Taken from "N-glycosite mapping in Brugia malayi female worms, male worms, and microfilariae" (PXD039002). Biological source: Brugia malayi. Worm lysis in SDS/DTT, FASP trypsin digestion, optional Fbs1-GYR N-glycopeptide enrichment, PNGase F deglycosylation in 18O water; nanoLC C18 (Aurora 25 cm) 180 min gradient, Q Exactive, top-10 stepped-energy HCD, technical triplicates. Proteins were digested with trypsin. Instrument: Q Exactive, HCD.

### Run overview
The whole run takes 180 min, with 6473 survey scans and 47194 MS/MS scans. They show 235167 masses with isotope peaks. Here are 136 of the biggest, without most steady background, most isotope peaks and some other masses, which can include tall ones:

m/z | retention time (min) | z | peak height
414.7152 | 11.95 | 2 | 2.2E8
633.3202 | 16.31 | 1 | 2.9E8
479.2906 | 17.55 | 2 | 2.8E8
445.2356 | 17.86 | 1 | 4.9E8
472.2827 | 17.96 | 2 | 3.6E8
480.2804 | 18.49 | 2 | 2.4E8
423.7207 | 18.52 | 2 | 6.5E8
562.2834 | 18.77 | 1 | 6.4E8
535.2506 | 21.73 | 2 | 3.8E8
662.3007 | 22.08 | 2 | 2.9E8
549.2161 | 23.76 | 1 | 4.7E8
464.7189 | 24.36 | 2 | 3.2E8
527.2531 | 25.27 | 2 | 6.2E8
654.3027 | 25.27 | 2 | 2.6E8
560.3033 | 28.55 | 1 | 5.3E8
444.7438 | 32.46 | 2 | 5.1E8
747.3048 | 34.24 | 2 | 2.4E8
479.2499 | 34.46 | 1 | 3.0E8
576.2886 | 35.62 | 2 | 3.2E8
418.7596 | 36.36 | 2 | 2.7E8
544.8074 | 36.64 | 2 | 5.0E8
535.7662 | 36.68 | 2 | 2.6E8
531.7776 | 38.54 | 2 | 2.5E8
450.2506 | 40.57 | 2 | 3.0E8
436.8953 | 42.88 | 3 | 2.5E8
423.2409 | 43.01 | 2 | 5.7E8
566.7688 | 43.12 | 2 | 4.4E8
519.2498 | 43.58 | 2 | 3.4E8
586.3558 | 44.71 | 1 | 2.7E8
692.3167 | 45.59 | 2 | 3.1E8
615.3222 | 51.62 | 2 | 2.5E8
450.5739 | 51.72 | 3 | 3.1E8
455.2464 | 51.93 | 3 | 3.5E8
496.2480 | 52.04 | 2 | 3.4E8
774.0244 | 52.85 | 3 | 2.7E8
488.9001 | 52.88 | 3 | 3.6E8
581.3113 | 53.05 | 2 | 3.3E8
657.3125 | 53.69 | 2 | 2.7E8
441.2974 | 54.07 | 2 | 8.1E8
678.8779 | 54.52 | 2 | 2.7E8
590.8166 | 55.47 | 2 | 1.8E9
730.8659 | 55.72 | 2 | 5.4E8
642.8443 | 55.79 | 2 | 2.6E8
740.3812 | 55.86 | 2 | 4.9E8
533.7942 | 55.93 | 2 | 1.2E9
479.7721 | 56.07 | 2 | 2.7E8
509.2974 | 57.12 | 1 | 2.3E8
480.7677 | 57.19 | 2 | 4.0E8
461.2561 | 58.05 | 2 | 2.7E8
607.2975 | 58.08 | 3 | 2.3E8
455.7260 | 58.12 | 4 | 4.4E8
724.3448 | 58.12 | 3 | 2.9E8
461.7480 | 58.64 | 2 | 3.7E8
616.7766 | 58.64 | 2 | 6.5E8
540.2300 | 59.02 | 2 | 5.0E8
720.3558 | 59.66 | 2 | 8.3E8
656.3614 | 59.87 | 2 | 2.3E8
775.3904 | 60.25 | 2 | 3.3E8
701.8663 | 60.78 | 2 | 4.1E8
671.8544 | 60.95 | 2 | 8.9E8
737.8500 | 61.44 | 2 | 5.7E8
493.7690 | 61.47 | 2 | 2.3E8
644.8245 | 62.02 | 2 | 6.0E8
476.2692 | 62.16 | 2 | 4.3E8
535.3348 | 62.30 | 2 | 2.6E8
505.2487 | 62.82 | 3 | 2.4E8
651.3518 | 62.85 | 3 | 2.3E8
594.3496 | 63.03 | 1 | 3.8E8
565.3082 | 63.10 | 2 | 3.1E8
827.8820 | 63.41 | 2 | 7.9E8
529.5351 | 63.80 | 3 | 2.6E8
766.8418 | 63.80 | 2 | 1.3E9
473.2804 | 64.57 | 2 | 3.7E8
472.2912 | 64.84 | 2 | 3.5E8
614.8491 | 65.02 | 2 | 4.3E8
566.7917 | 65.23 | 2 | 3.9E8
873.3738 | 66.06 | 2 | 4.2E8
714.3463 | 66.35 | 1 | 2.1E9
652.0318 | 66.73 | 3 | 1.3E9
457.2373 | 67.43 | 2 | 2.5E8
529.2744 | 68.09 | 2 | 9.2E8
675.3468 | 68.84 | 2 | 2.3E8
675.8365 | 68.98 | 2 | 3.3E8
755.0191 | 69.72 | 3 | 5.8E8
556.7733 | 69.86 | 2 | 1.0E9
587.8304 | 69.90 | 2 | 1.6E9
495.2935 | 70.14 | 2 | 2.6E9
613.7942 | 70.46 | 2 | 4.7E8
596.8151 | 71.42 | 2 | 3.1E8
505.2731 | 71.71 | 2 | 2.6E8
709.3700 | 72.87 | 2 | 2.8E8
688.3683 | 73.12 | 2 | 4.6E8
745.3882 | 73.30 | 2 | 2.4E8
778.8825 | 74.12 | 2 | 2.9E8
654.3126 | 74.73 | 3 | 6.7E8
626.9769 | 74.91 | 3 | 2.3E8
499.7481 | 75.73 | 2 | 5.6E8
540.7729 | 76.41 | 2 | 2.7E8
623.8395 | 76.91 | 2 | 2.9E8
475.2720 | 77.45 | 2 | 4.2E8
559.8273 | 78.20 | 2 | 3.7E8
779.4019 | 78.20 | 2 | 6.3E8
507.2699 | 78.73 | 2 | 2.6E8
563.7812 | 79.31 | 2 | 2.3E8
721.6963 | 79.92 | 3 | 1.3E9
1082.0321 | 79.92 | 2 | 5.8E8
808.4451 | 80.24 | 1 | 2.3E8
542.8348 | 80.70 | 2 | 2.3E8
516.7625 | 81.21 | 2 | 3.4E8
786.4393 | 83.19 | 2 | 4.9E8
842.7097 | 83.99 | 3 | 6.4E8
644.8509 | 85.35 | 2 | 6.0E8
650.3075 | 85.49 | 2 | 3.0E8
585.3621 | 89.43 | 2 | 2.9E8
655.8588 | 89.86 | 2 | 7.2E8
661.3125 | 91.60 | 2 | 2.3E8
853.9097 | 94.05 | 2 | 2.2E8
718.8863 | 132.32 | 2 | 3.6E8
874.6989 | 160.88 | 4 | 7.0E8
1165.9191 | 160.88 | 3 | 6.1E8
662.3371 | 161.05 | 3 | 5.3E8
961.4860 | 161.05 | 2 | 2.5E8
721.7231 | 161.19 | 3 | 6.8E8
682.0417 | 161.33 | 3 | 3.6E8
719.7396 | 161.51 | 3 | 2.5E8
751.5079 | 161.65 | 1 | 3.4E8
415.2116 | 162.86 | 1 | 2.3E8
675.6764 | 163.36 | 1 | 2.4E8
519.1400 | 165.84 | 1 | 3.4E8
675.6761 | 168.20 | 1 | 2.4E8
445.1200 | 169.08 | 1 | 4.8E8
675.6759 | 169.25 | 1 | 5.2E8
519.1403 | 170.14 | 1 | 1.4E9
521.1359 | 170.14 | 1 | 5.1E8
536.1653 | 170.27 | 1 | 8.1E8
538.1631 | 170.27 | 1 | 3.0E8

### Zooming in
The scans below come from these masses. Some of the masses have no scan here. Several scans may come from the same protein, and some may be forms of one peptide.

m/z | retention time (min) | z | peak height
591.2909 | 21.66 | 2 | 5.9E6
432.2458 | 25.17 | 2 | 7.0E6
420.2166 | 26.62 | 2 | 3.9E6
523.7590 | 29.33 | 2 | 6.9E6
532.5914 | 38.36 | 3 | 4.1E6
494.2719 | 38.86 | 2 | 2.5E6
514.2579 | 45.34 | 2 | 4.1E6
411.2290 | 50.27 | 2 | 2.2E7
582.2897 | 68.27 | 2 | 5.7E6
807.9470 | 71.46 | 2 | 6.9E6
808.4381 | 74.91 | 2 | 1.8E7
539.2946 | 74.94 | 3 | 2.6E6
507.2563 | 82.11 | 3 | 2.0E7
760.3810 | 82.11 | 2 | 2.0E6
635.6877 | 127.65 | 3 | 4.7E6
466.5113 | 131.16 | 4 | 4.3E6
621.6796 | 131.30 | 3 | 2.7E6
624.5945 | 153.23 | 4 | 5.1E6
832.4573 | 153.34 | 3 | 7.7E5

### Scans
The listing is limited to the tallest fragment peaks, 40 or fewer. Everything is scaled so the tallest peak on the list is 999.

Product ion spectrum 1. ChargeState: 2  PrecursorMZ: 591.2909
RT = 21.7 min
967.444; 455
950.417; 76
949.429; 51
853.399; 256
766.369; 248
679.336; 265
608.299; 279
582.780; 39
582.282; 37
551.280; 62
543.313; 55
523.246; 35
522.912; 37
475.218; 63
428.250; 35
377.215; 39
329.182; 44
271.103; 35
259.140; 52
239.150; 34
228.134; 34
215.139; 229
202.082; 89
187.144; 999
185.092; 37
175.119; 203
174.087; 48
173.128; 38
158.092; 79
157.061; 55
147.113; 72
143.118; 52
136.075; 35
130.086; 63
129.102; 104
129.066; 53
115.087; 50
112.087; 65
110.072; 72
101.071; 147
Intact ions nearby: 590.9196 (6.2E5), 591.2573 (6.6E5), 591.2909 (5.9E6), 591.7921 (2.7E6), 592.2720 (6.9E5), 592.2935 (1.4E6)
Annotation:
101.071: int AG-CO
112.087: imm(R-NH3)
129.066: int AG
158.092: y(1)-NH3
174.087: int NS-CO
175.119: y(1)
187.144: a(2)
202.082: int NS
215.139: b(2)
228.134: int LN
259.140: y(2)-NH3
329.182: b(3)
377.215: y(3)
475.218: y(10)-H2O 2+
551.280: y(5)
582.282: p-H2O 2+
582.780: p-NH3 2+
608.299: y(6)
679.336: y(7)
766.369: y(8)
853.399: y(9)
949.429: y(10)-H2O
950.417: y(10)-NH3
967.444: y(10)
Proposed peptide: TLNSSAGSSTTR (almost certain)

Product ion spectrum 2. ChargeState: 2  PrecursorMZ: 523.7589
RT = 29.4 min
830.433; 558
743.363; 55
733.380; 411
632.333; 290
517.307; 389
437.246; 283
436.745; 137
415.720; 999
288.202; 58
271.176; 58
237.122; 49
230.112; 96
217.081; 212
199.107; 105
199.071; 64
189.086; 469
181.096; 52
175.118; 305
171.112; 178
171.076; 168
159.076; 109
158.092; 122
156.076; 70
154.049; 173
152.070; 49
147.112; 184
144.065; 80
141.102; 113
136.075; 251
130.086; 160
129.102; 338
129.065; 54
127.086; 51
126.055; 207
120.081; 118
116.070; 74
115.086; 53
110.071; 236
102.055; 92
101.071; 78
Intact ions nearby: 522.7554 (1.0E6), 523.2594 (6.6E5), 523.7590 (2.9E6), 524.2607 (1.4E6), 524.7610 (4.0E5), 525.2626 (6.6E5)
Annotation:
101.071: imm(Q)
102.055: imm(E)
158.092: y(1)-NH3
171.112: int PT-CO
175.118: y(1)
181.096: int PT-H2O
189.086: a(2)
199.071: b(2)-H2O
199.107: int PT
217.081: b(2)
230.112: int TQ
271.176: y(2)-NH3
288.202: y(2)
415.720: y(7) 2+
517.307: y(4)
632.333: y(5)
733.380: y(6)
830.433: y(7)
Proposed peptide: SEPTDTQIR (almost certain)

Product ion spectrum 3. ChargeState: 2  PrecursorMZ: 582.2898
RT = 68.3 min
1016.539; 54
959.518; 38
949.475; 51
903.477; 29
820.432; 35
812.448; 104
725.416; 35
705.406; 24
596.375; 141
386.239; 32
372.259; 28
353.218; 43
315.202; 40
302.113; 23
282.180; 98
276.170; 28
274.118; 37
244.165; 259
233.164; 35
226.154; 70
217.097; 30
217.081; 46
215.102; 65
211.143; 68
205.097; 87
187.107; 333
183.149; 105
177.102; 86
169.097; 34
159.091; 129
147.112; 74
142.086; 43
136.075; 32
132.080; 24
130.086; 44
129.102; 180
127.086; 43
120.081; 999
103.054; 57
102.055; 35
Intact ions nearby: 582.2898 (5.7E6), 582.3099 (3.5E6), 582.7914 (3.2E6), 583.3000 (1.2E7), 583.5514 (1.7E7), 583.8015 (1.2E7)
Annotation:
102.055: imm(E)
120.081: imm(F)
129.102: y(1)-H2O
130.086: y(1)-NH3
147.112: y(1)
159.091: imm(W)
187.107: a(2)
215.102: b(2)
226.154: y(2)-H2O
244.165: y(2)
274.118: int DW-CO
276.170: int FK
302.113: int DW
372.259: y(3)
705.406: y(5)
820.432: y(6)
949.475: y(7)
Proposed peptide: DVEDWFKPK (almost certain)

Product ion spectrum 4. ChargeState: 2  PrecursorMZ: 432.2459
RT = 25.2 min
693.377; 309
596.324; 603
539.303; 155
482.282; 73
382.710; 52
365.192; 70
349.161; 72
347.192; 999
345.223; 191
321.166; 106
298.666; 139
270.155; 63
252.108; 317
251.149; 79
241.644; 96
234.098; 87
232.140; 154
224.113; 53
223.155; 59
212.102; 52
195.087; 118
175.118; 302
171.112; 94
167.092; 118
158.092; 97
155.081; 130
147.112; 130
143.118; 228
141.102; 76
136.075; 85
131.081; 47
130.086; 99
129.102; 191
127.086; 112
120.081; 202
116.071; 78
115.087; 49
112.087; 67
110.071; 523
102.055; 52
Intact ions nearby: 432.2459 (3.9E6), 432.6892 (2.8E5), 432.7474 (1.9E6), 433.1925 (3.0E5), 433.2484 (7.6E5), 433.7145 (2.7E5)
Annotation:
110.071: imm(H)
112.087: imm(R-NH3)
127.086: int PG-CO
143.118: a(2)
155.081: int PG
158.092: y(1)-NH3
167.092: int GH-CO
171.112: b(2)
175.118: y(1)
195.087: int GH
212.102: int PGG
223.155: int HL-CO
232.140: y(2)
241.644: y(4) 2+
251.149: int HL
252.108: int GGH
270.155: y(5) 2+
298.666: y(6) 2+
345.223: y(3)
347.192: y(7) 2+
349.161: int PGGH
365.192: int GGHL
382.710: y(8) 2+
482.282: y(4)
539.303: y(5)
596.324: y(6)
693.377: y(7)
Proposed peptide: VAPGGHLGR (almost certain)

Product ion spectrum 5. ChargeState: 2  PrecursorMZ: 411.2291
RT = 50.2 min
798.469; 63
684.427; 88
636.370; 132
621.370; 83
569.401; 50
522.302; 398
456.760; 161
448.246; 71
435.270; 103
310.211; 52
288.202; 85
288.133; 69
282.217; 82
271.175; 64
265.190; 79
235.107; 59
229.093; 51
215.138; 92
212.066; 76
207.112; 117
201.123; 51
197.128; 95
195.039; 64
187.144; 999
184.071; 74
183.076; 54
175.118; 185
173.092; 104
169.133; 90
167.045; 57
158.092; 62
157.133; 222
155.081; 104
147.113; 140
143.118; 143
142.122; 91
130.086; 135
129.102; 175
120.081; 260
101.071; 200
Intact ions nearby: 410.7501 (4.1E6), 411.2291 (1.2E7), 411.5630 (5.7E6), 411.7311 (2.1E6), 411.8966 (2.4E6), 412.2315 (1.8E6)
Annotation:
120.081: imm(F)
158.092: y(1)-NH3
173.092: a(2)
175.118: y(1)
183.076: b(2)-H2O
271.175: y(2)-NH3
288.202: y(2)
435.270: y(3)
522.302: y(4)
621.370: y(5)
Proposed peptide: EAVSFLR (highly likely)

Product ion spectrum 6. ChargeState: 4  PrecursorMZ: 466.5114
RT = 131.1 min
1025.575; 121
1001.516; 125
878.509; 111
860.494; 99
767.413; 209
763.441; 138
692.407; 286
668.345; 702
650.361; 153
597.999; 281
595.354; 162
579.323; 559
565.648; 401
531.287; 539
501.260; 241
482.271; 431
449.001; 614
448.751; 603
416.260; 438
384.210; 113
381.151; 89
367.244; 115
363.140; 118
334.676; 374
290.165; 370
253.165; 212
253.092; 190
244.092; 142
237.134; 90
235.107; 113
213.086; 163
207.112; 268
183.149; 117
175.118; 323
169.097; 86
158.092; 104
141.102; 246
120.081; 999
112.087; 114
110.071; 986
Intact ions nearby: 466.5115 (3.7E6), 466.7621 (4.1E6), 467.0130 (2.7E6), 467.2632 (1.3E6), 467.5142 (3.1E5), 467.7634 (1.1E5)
Annotation:
110.071: imm(H)
112.087: imm(R-NH3)
120.081: imm(F)
141.102: a(2)
158.092: y(1)-NH3
169.097: b(2)
175.118: y(1)
207.112: int SF-CO
213.086: int PD
235.107: int SF
237.134: int VH
244.092: int DQ
253.092: int HD
334.676: y(5) 2+
367.244: int PLR
381.151: int HDQ
384.210: y(6) 2+
416.260: y(3)
448.751: y(15) 4+
449.001: y(15) 4+ iso1
482.271: int LRPD
501.260: y(8) 2+
531.287: y(4)
565.648: y(14) 3+
579.323: int PLRPD
597.999: y(15) 3+
650.361: b(6)
668.345: y(5)
692.407: int PLRPDI
763.441: b(7)
767.413: y(6)
1001.516: y(8)
Proposed peptide: APLRPDIVSFVHDQIR (almost certain)

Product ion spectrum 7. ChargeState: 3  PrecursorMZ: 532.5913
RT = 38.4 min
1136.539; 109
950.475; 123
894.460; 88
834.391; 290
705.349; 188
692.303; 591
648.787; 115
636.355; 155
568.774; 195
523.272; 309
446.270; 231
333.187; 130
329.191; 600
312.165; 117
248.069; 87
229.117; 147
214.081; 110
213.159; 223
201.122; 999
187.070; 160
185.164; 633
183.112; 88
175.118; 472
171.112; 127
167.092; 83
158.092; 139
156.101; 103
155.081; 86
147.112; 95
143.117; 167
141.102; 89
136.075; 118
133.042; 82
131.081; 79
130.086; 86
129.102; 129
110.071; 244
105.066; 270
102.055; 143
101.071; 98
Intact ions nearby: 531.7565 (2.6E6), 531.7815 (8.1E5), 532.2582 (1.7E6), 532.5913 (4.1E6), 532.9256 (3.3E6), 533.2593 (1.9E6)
Annotation:
101.071: imm(Q)
102.055: imm(E)
110.071: imm(H)
133.042: imm(C(cam))
143.117: int LG-CO
155.081: int PG
158.092: y(1)-NH3
171.112: int LG
175.118: y(1)
183.112: int LS-H2O
185.164: a(2)
187.070: int GE
201.122: int LS
213.159: b(2)
248.069: int SC(cam)
312.165: y(3)-NH3
329.191: y(3)
523.272: y(5)
568.774: y(11) 2+
636.355: y(6)
648.787: y(12) 2+
692.303: y(13) 2+
950.475: y(9)
1136.539: y(11)
Proposed peptide: VLSC(cam)GEGEQLGHPGR (almost certain)
Probably co-isolated: DIEGSDIGTR, 2+, precursor 531.76. Ions: b(2) 229.117, y(3) 333.187, y(4) 446.270, y(7) 705.349, y(8) 834.391

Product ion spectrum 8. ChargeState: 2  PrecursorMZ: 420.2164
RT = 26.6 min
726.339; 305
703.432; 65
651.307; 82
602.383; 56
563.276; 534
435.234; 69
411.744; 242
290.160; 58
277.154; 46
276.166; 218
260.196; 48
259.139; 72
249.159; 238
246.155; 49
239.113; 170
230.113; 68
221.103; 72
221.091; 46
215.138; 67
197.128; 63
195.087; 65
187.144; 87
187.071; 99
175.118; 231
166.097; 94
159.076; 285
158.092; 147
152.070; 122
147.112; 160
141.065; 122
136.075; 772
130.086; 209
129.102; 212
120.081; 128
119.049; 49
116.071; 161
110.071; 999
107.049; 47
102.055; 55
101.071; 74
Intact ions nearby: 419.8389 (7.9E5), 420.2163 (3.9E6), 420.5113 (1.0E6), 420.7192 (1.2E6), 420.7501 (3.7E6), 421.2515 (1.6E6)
Annotation:
102.055: imm(E)
136.075: imm(Y)
158.092: y(1)-NH3
175.118: y(1)
249.159: a(2)
276.166: y(2)
277.154: b(2)
563.276: y(5)
726.339: y(6)
Proposed peptide: IYGTETR (highly likely)

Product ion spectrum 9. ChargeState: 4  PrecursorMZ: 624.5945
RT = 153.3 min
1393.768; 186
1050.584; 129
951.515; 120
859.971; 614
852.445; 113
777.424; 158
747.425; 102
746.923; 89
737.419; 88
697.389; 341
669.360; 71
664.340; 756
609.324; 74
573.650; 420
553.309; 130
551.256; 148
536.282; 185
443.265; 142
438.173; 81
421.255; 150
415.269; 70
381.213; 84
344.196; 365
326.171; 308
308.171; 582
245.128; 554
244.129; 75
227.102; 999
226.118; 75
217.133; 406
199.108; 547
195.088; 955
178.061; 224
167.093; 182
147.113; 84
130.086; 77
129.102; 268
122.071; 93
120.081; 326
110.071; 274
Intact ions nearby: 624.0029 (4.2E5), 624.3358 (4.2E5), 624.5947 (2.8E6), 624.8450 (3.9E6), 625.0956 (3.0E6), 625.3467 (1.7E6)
Annotation:
110.071: imm(H)
120.081: imm(F)
129.102: y(1)-H2O
130.086: y(1)-NH3
147.113: y(1)
167.093: a(2)
195.088: b(2)
199.108: int PE-CO
217.133: int PF-CO
227.102: int PE
244.129: int DK
245.128: int PF
308.171: b(3)
326.171: int PEV
344.196: int VPF
381.213: y(3)
421.255: b(4)
443.265: int VPFV
536.282: b(5)
573.650: y(15) 3+
609.324: y(5)
664.340: b(6)
669.360: int PEVPFV
697.389: y(12) 2+
737.419: y(6)
746.923: y(13) 2+
747.425: y(13) 2+ iso1
777.424: b(7)
852.445: y(7)
859.971: y(15) 2+
951.515: y(8)
1050.584: y(9)
1393.768: y(12)
Proposed peptide: GHIIDQIPEVPFVVVDKVESFK (almost certain)

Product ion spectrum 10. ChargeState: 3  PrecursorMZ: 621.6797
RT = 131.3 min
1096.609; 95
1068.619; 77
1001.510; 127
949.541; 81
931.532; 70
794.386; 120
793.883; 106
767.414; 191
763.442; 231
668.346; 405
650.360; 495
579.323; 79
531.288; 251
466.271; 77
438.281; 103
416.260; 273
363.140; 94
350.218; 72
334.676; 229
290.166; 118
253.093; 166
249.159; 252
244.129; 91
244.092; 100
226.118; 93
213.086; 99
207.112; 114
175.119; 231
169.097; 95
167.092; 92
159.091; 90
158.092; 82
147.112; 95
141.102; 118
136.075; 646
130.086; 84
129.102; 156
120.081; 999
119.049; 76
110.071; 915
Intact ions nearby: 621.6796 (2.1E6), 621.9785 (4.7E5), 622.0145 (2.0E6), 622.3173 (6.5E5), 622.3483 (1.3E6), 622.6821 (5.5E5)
The same neutral mass as scan 6, in a different charge state and at about the same time. Shared peaks include scan 6's b(7), y(1), y(3), y(4), y(5), y(5) 2+, y(6) and y(8).
Annotation:
110.071: imm(H)
120.081: imm(F)
141.102: a(2)
158.092: y(1)-NH3
169.097: b(2)
175.119: y(1)
213.086: int PD
244.092: int DQ
253.093: int HD
334.676: y(5) 2+
416.260: y(3)
438.281: b(4)
466.271: b(9)-H2O 2+
531.288: y(4)
579.323: int PLRPD
650.360: b(6)
668.346: y(5)
763.442: b(7)
767.414: y(6)
931.532: b(9)-H2O
949.541: b(9)
1001.510: y(8)
1068.619: a(10)
1096.609: b(10)
Proposed peptide: APLRPDIVSFVHDQIR (almost certain)

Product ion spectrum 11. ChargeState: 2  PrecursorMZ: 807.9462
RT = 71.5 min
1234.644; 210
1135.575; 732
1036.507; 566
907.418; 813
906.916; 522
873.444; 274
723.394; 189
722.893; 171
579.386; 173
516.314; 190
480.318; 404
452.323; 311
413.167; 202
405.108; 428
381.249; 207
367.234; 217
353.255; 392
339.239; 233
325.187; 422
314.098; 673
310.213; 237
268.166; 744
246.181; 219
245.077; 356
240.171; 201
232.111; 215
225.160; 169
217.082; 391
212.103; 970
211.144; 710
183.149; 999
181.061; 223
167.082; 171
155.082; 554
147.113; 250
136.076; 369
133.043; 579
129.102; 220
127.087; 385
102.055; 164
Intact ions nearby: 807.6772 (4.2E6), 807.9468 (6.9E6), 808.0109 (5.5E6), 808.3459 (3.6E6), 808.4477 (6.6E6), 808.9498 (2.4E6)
Annotation:
129.102: y(1)-H2O
136.076: imm(Y)
147.113: y(1)
240.171: a(3)
246.181: y(2)
268.166: b(3)
310.213: int PLV
353.255: a(4)
367.234: int GPLV
381.249: b(4)
452.323: a(5)
480.318: b(5)
516.314: y(5)
579.386: b(6)
722.893: y(13) 2+
723.394: y(13) 2+ iso1
873.444: y(8)
1036.507: y(9)
1135.575: y(10)
1234.644: y(11)
Proposed peptide: LGPLVVYNQDNGVVK (almost certain)

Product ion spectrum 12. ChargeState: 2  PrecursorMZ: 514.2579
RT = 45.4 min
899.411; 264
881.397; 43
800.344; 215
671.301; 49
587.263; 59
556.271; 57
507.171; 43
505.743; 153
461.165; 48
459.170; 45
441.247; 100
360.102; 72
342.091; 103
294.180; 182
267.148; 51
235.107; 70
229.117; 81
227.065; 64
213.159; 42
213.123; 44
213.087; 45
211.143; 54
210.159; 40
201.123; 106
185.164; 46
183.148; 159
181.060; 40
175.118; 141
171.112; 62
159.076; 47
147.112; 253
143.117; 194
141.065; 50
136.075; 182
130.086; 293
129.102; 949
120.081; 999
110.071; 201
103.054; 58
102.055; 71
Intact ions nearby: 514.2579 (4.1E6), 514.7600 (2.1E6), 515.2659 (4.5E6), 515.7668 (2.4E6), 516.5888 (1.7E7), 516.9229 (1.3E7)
Annotation:
102.055: imm(E)
120.081: imm(F)
129.102: y(1)-H2O
130.086: y(1)-NH3
147.112: y(1)
201.123: int VE-CO
210.159: b(2)-H2O
211.143: b(2)-NH3
229.117: int VE
294.180: y(2)
342.091: int EDD-H2O
360.102: int EDD
441.247: y(3)
459.170: int VEDD
505.743: p-NH3 2+
507.171: int EDDF
556.271: y(4)
587.263: b(5)
671.301: y(5)
800.344: y(6)
881.397: b(7)
899.411: y(7)
Proposed peptide: KVEDDFFK (almost certain)

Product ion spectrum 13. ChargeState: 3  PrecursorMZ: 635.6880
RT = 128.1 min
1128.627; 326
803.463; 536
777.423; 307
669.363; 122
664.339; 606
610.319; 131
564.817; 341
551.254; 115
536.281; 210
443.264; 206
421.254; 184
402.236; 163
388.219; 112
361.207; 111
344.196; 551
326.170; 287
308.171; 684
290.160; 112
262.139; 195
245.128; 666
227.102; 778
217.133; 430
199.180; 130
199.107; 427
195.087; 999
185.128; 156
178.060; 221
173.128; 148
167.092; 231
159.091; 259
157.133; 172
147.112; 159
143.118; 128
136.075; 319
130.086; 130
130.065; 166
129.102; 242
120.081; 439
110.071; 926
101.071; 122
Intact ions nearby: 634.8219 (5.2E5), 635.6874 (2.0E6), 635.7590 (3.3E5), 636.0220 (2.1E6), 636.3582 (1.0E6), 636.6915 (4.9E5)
Compared with scan 9, this peptide measures about 590.31 Da lighter. Recurring here: that scan's b(2), b(3), b(4), b(5), b(6), b(7) and y(1). Moved by the same mass, divided by the ion's charge: scan 9's y(7) to 262.139 (y(2) here), y(8) to 361.207 (y(3) here), y(12) to 803.463 (y(7) here), y(12) 2+ to 402.236 (y(7) 2+ here), y(15) 2+ to 564.817 (y(10) 2+ here).
Annotation:
101.071: imm(Q)
110.071: imm(H)
120.081: imm(F)
129.102: y(1)-H2O
130.086: y(1)-NH3
147.112: y(1)
167.092: a(2)
195.087: b(2)
199.107: int PE-CO
217.133: int PF-CO
227.102: int PE
245.128: int PF
262.139: y(2)
290.160: b(3)-H2O
308.171: b(3)
326.170: int PEV
344.196: int VPF
361.207: y(3)
402.236: y(7) 2+
421.254: b(4)
443.264: int VPFV
536.281: b(5)
564.817: y(10) 2+
664.339: b(6)
669.363: int PEVPFV
777.423: b(7)
803.463: y(7)
1128.627: y(10)
Proposed peptide: GHIIDQIPEVPFVVVDK (almost certain)

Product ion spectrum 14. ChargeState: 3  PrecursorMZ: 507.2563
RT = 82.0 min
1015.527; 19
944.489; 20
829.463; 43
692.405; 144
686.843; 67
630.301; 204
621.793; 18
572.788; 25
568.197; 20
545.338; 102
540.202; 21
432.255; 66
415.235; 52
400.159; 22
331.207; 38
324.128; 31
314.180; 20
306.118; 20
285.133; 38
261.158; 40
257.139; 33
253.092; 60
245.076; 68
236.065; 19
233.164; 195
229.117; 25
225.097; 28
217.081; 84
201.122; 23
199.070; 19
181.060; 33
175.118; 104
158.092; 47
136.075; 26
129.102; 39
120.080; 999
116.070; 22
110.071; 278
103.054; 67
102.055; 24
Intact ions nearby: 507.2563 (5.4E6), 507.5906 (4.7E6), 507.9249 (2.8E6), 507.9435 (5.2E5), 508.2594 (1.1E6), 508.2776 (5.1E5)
Annotation:
102.055: imm(E)
110.071: imm(H)
120.080: imm(F)
158.092: y(1)-NH3
175.118: y(1)
201.122: int LD-CO
217.081: int DE-CO
225.097: int DH-CO
229.117: int LD
233.164: a(2)
245.076: int DE
253.092: int DH
257.139: int HF-CO
261.158: b(2)
285.133: int HF
314.180: y(3)-NH3
324.128: int ADH
331.207: y(3)
400.159: int DHF
415.235: y(7) 2+
432.255: y(4)
545.338: y(5)
572.788: y(10) 2+
621.793: y(11)-NH3 2+
630.301: y(11) 2+
686.843: y(12) 2+
692.405: y(6)
829.463: y(7)
944.489: y(8)
1015.527: y(9)
Proposed peptide: FLDEADHFLTGVR (almost certain)

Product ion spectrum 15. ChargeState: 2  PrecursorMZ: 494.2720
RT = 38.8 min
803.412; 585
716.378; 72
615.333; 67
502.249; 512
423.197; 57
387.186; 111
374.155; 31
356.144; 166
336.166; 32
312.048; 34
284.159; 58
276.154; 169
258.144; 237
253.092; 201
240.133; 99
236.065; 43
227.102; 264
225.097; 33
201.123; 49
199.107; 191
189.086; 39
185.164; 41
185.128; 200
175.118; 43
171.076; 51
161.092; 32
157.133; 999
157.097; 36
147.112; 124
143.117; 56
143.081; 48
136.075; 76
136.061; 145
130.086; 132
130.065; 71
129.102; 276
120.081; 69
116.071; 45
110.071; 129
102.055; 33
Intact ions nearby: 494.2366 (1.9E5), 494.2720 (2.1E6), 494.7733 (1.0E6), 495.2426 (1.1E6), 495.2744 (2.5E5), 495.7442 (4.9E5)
Annotation:
102.055: imm(E)
129.102: y(1)-H2O
130.086: y(1)-NH3
147.112: y(1)
157.133: a(2)
161.092: int ST-CO
171.076: int ST-H2O
185.128: b(2)
189.086: int ST
199.107: int PE-CO
201.123: int IS
227.102: int PE
258.144: y(2)-H2O
276.154: y(2)
356.144: int PEE
387.186: y(3)-H2O
502.249: y(4)
615.333: y(5)
716.378: y(6)
803.412: y(7)
Proposed peptide: AISTLPEEK (almost certain)

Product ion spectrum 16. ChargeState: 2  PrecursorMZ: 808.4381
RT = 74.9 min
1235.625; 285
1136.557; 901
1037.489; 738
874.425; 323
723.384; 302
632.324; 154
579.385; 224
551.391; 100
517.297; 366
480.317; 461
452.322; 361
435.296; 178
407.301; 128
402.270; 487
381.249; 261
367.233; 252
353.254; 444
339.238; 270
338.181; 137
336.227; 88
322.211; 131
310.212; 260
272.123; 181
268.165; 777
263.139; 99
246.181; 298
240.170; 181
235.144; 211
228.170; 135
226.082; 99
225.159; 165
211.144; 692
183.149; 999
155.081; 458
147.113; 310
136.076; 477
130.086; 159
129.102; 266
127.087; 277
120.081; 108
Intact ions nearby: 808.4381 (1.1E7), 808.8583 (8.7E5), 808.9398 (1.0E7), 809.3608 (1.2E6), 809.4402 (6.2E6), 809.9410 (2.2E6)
Compared with scan 11, the neutral mass is about 0.98 Da heavier. Shared peaks include that scan's b(3), b(4), b(5), b(6), y(1) and y(2). Moved by the same mass: that scan's y(5) to 517.297, y(8) to 874.425, y(9) to 1037.489, y(10) to 1136.557, y(11) to 1235.625.
Annotation:
127.087: int GP-CO
129.102: y(1)-H2O
130.086: y(1)-NH3
136.076: imm(Y)
147.113: y(1)
155.081: int GP
183.149: int PL-CO
211.144: int PL
228.170: y(2)-H2O
235.144: int VY-CO
240.170: a(3)
246.181: y(2)
263.139: int VY
268.165: b(3)
272.123: int N(deam)GV
310.212: int PLV
353.254: a(4)
367.233: int GPLV
381.249: b(4)
402.270: y(4)
452.322: a(5)
480.317: b(5)
517.297: y(5)
551.391: a(6)
579.385: b(6)
632.324: y(6)
723.384: y(13) 2+
874.425: y(8)
1037.489: y(9)
1136.557: y(10)
1235.625: y(11)
Proposed peptide: LGPLVVYNQDN(deam)GVVK (almost certain)

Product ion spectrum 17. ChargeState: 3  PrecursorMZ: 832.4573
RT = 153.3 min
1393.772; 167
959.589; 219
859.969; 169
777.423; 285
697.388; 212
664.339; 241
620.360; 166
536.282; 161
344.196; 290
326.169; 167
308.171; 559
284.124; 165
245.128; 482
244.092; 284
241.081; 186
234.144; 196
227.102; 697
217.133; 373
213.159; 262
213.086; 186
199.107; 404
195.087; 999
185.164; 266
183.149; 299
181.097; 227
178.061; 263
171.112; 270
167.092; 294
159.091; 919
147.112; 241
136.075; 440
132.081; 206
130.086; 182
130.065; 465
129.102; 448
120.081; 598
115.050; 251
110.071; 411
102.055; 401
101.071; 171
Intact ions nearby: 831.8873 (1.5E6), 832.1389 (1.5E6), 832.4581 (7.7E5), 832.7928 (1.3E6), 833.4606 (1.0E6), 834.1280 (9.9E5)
The same neutral mass as scan 9, at another charge and at about the same time. The peaks in common include scan 9's b(3), b(5), b(6), b(7), y(1), y(12), y(12) 2+ and y(15) 2+.
Annotation:
101.071: imm(Q)
102.055: imm(E)
110.071: imm(H)
120.081: imm(F)
129.102: y(1)-H2O
130.086: y(1)-NH3
147.112: y(1)
167.092: a(2)
195.087: b(2)
308.171: b(3)
326.169: int PEV
344.196: int VPF
536.282: b(5)
664.339: b(6)
697.388: y(12) 2+
777.423: b(7)
859.969: y(15) 2+
1393.772: y(12)
Proposed peptide: GHIIDQIPEVPFVVVDKVESFK (highly likely)

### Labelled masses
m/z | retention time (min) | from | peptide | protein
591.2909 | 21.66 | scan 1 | TLNSSAGSSTTR | Bma-ran-3
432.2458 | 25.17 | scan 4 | VAPGGHLGR | bma-rpl-4
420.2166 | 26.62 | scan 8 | IYGTETR | bma-rpl-4
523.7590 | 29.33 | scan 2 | SEPTDTQIR | bma-rpl-4
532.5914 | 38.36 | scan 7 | VLSC(cam)GEGEQLGHPGR | Bma-ran-3
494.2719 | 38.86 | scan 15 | AISTLPEEK | Bma-ran-3
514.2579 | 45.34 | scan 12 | KVEDDFFK | Bm12899, isoform a (A0A1I9G5Y9)
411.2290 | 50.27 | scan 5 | EAVSFLR | bma-rpl-4
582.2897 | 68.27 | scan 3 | DVEDWFKPK | Bm12899, isoform a (A0A1I9G5Y9)
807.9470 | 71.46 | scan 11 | LGPLVVYNQDNGVVK | bma-rpl-4
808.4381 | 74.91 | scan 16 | LGPLVVYNQDN(deam)GVVK | bma-rpl-4
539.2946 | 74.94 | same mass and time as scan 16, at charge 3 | LGPLVVYNQDN(deam)GVVK | bma-rpl-4
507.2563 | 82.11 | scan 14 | FLDEADHFLTGVR | Bm12899, isoform a (A0A1I9G5Y9)
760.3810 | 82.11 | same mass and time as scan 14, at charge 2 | FLDEADHFLTGVR | Bm12899, isoform a (A0A1I9G5Y9)
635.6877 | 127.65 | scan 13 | GHIIDQIPEVPFVVVDK | bma-rpl-4
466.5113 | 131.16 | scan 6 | APLRPDIVSFVHDQIR | bma-rpl-4
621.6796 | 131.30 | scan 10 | APLRPDIVSFVHDQIR | bma-rpl-4
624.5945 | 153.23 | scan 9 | GHIIDQIPEVPFVVVDKVESFK | bma-rpl-4
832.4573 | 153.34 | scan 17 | GHIIDQIPEVPFVVVDKVESFK | bma-rpl-4

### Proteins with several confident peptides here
- Scans 1, 7 and 15: 3 peptides of BMA-RAN-3, isoform c (Bma-ran-3, A0A1I9G6L6). These scans cover residues 113-124, 145-159 and 167-175 of its 562 residues.
- Scans 2, 4, 5, 6, 8, 9, 10, 11, 13, 16 and 17: 8 peptides of 60S ribosomal protein L4, putative (bma-rpl-4, A0A0J9XN73). These scans cover residues 23-31, 38-53, 149-170, 174-180, 213-227, 248-256 and 271-277 of its 394 residues.
- Scans 3, 12 and 14: 3 peptides of Bm12899, isoform a (Bm12899, A0A1I9G5Y9). These scans cover residues 42-54 and 64-80 of its 84 residues.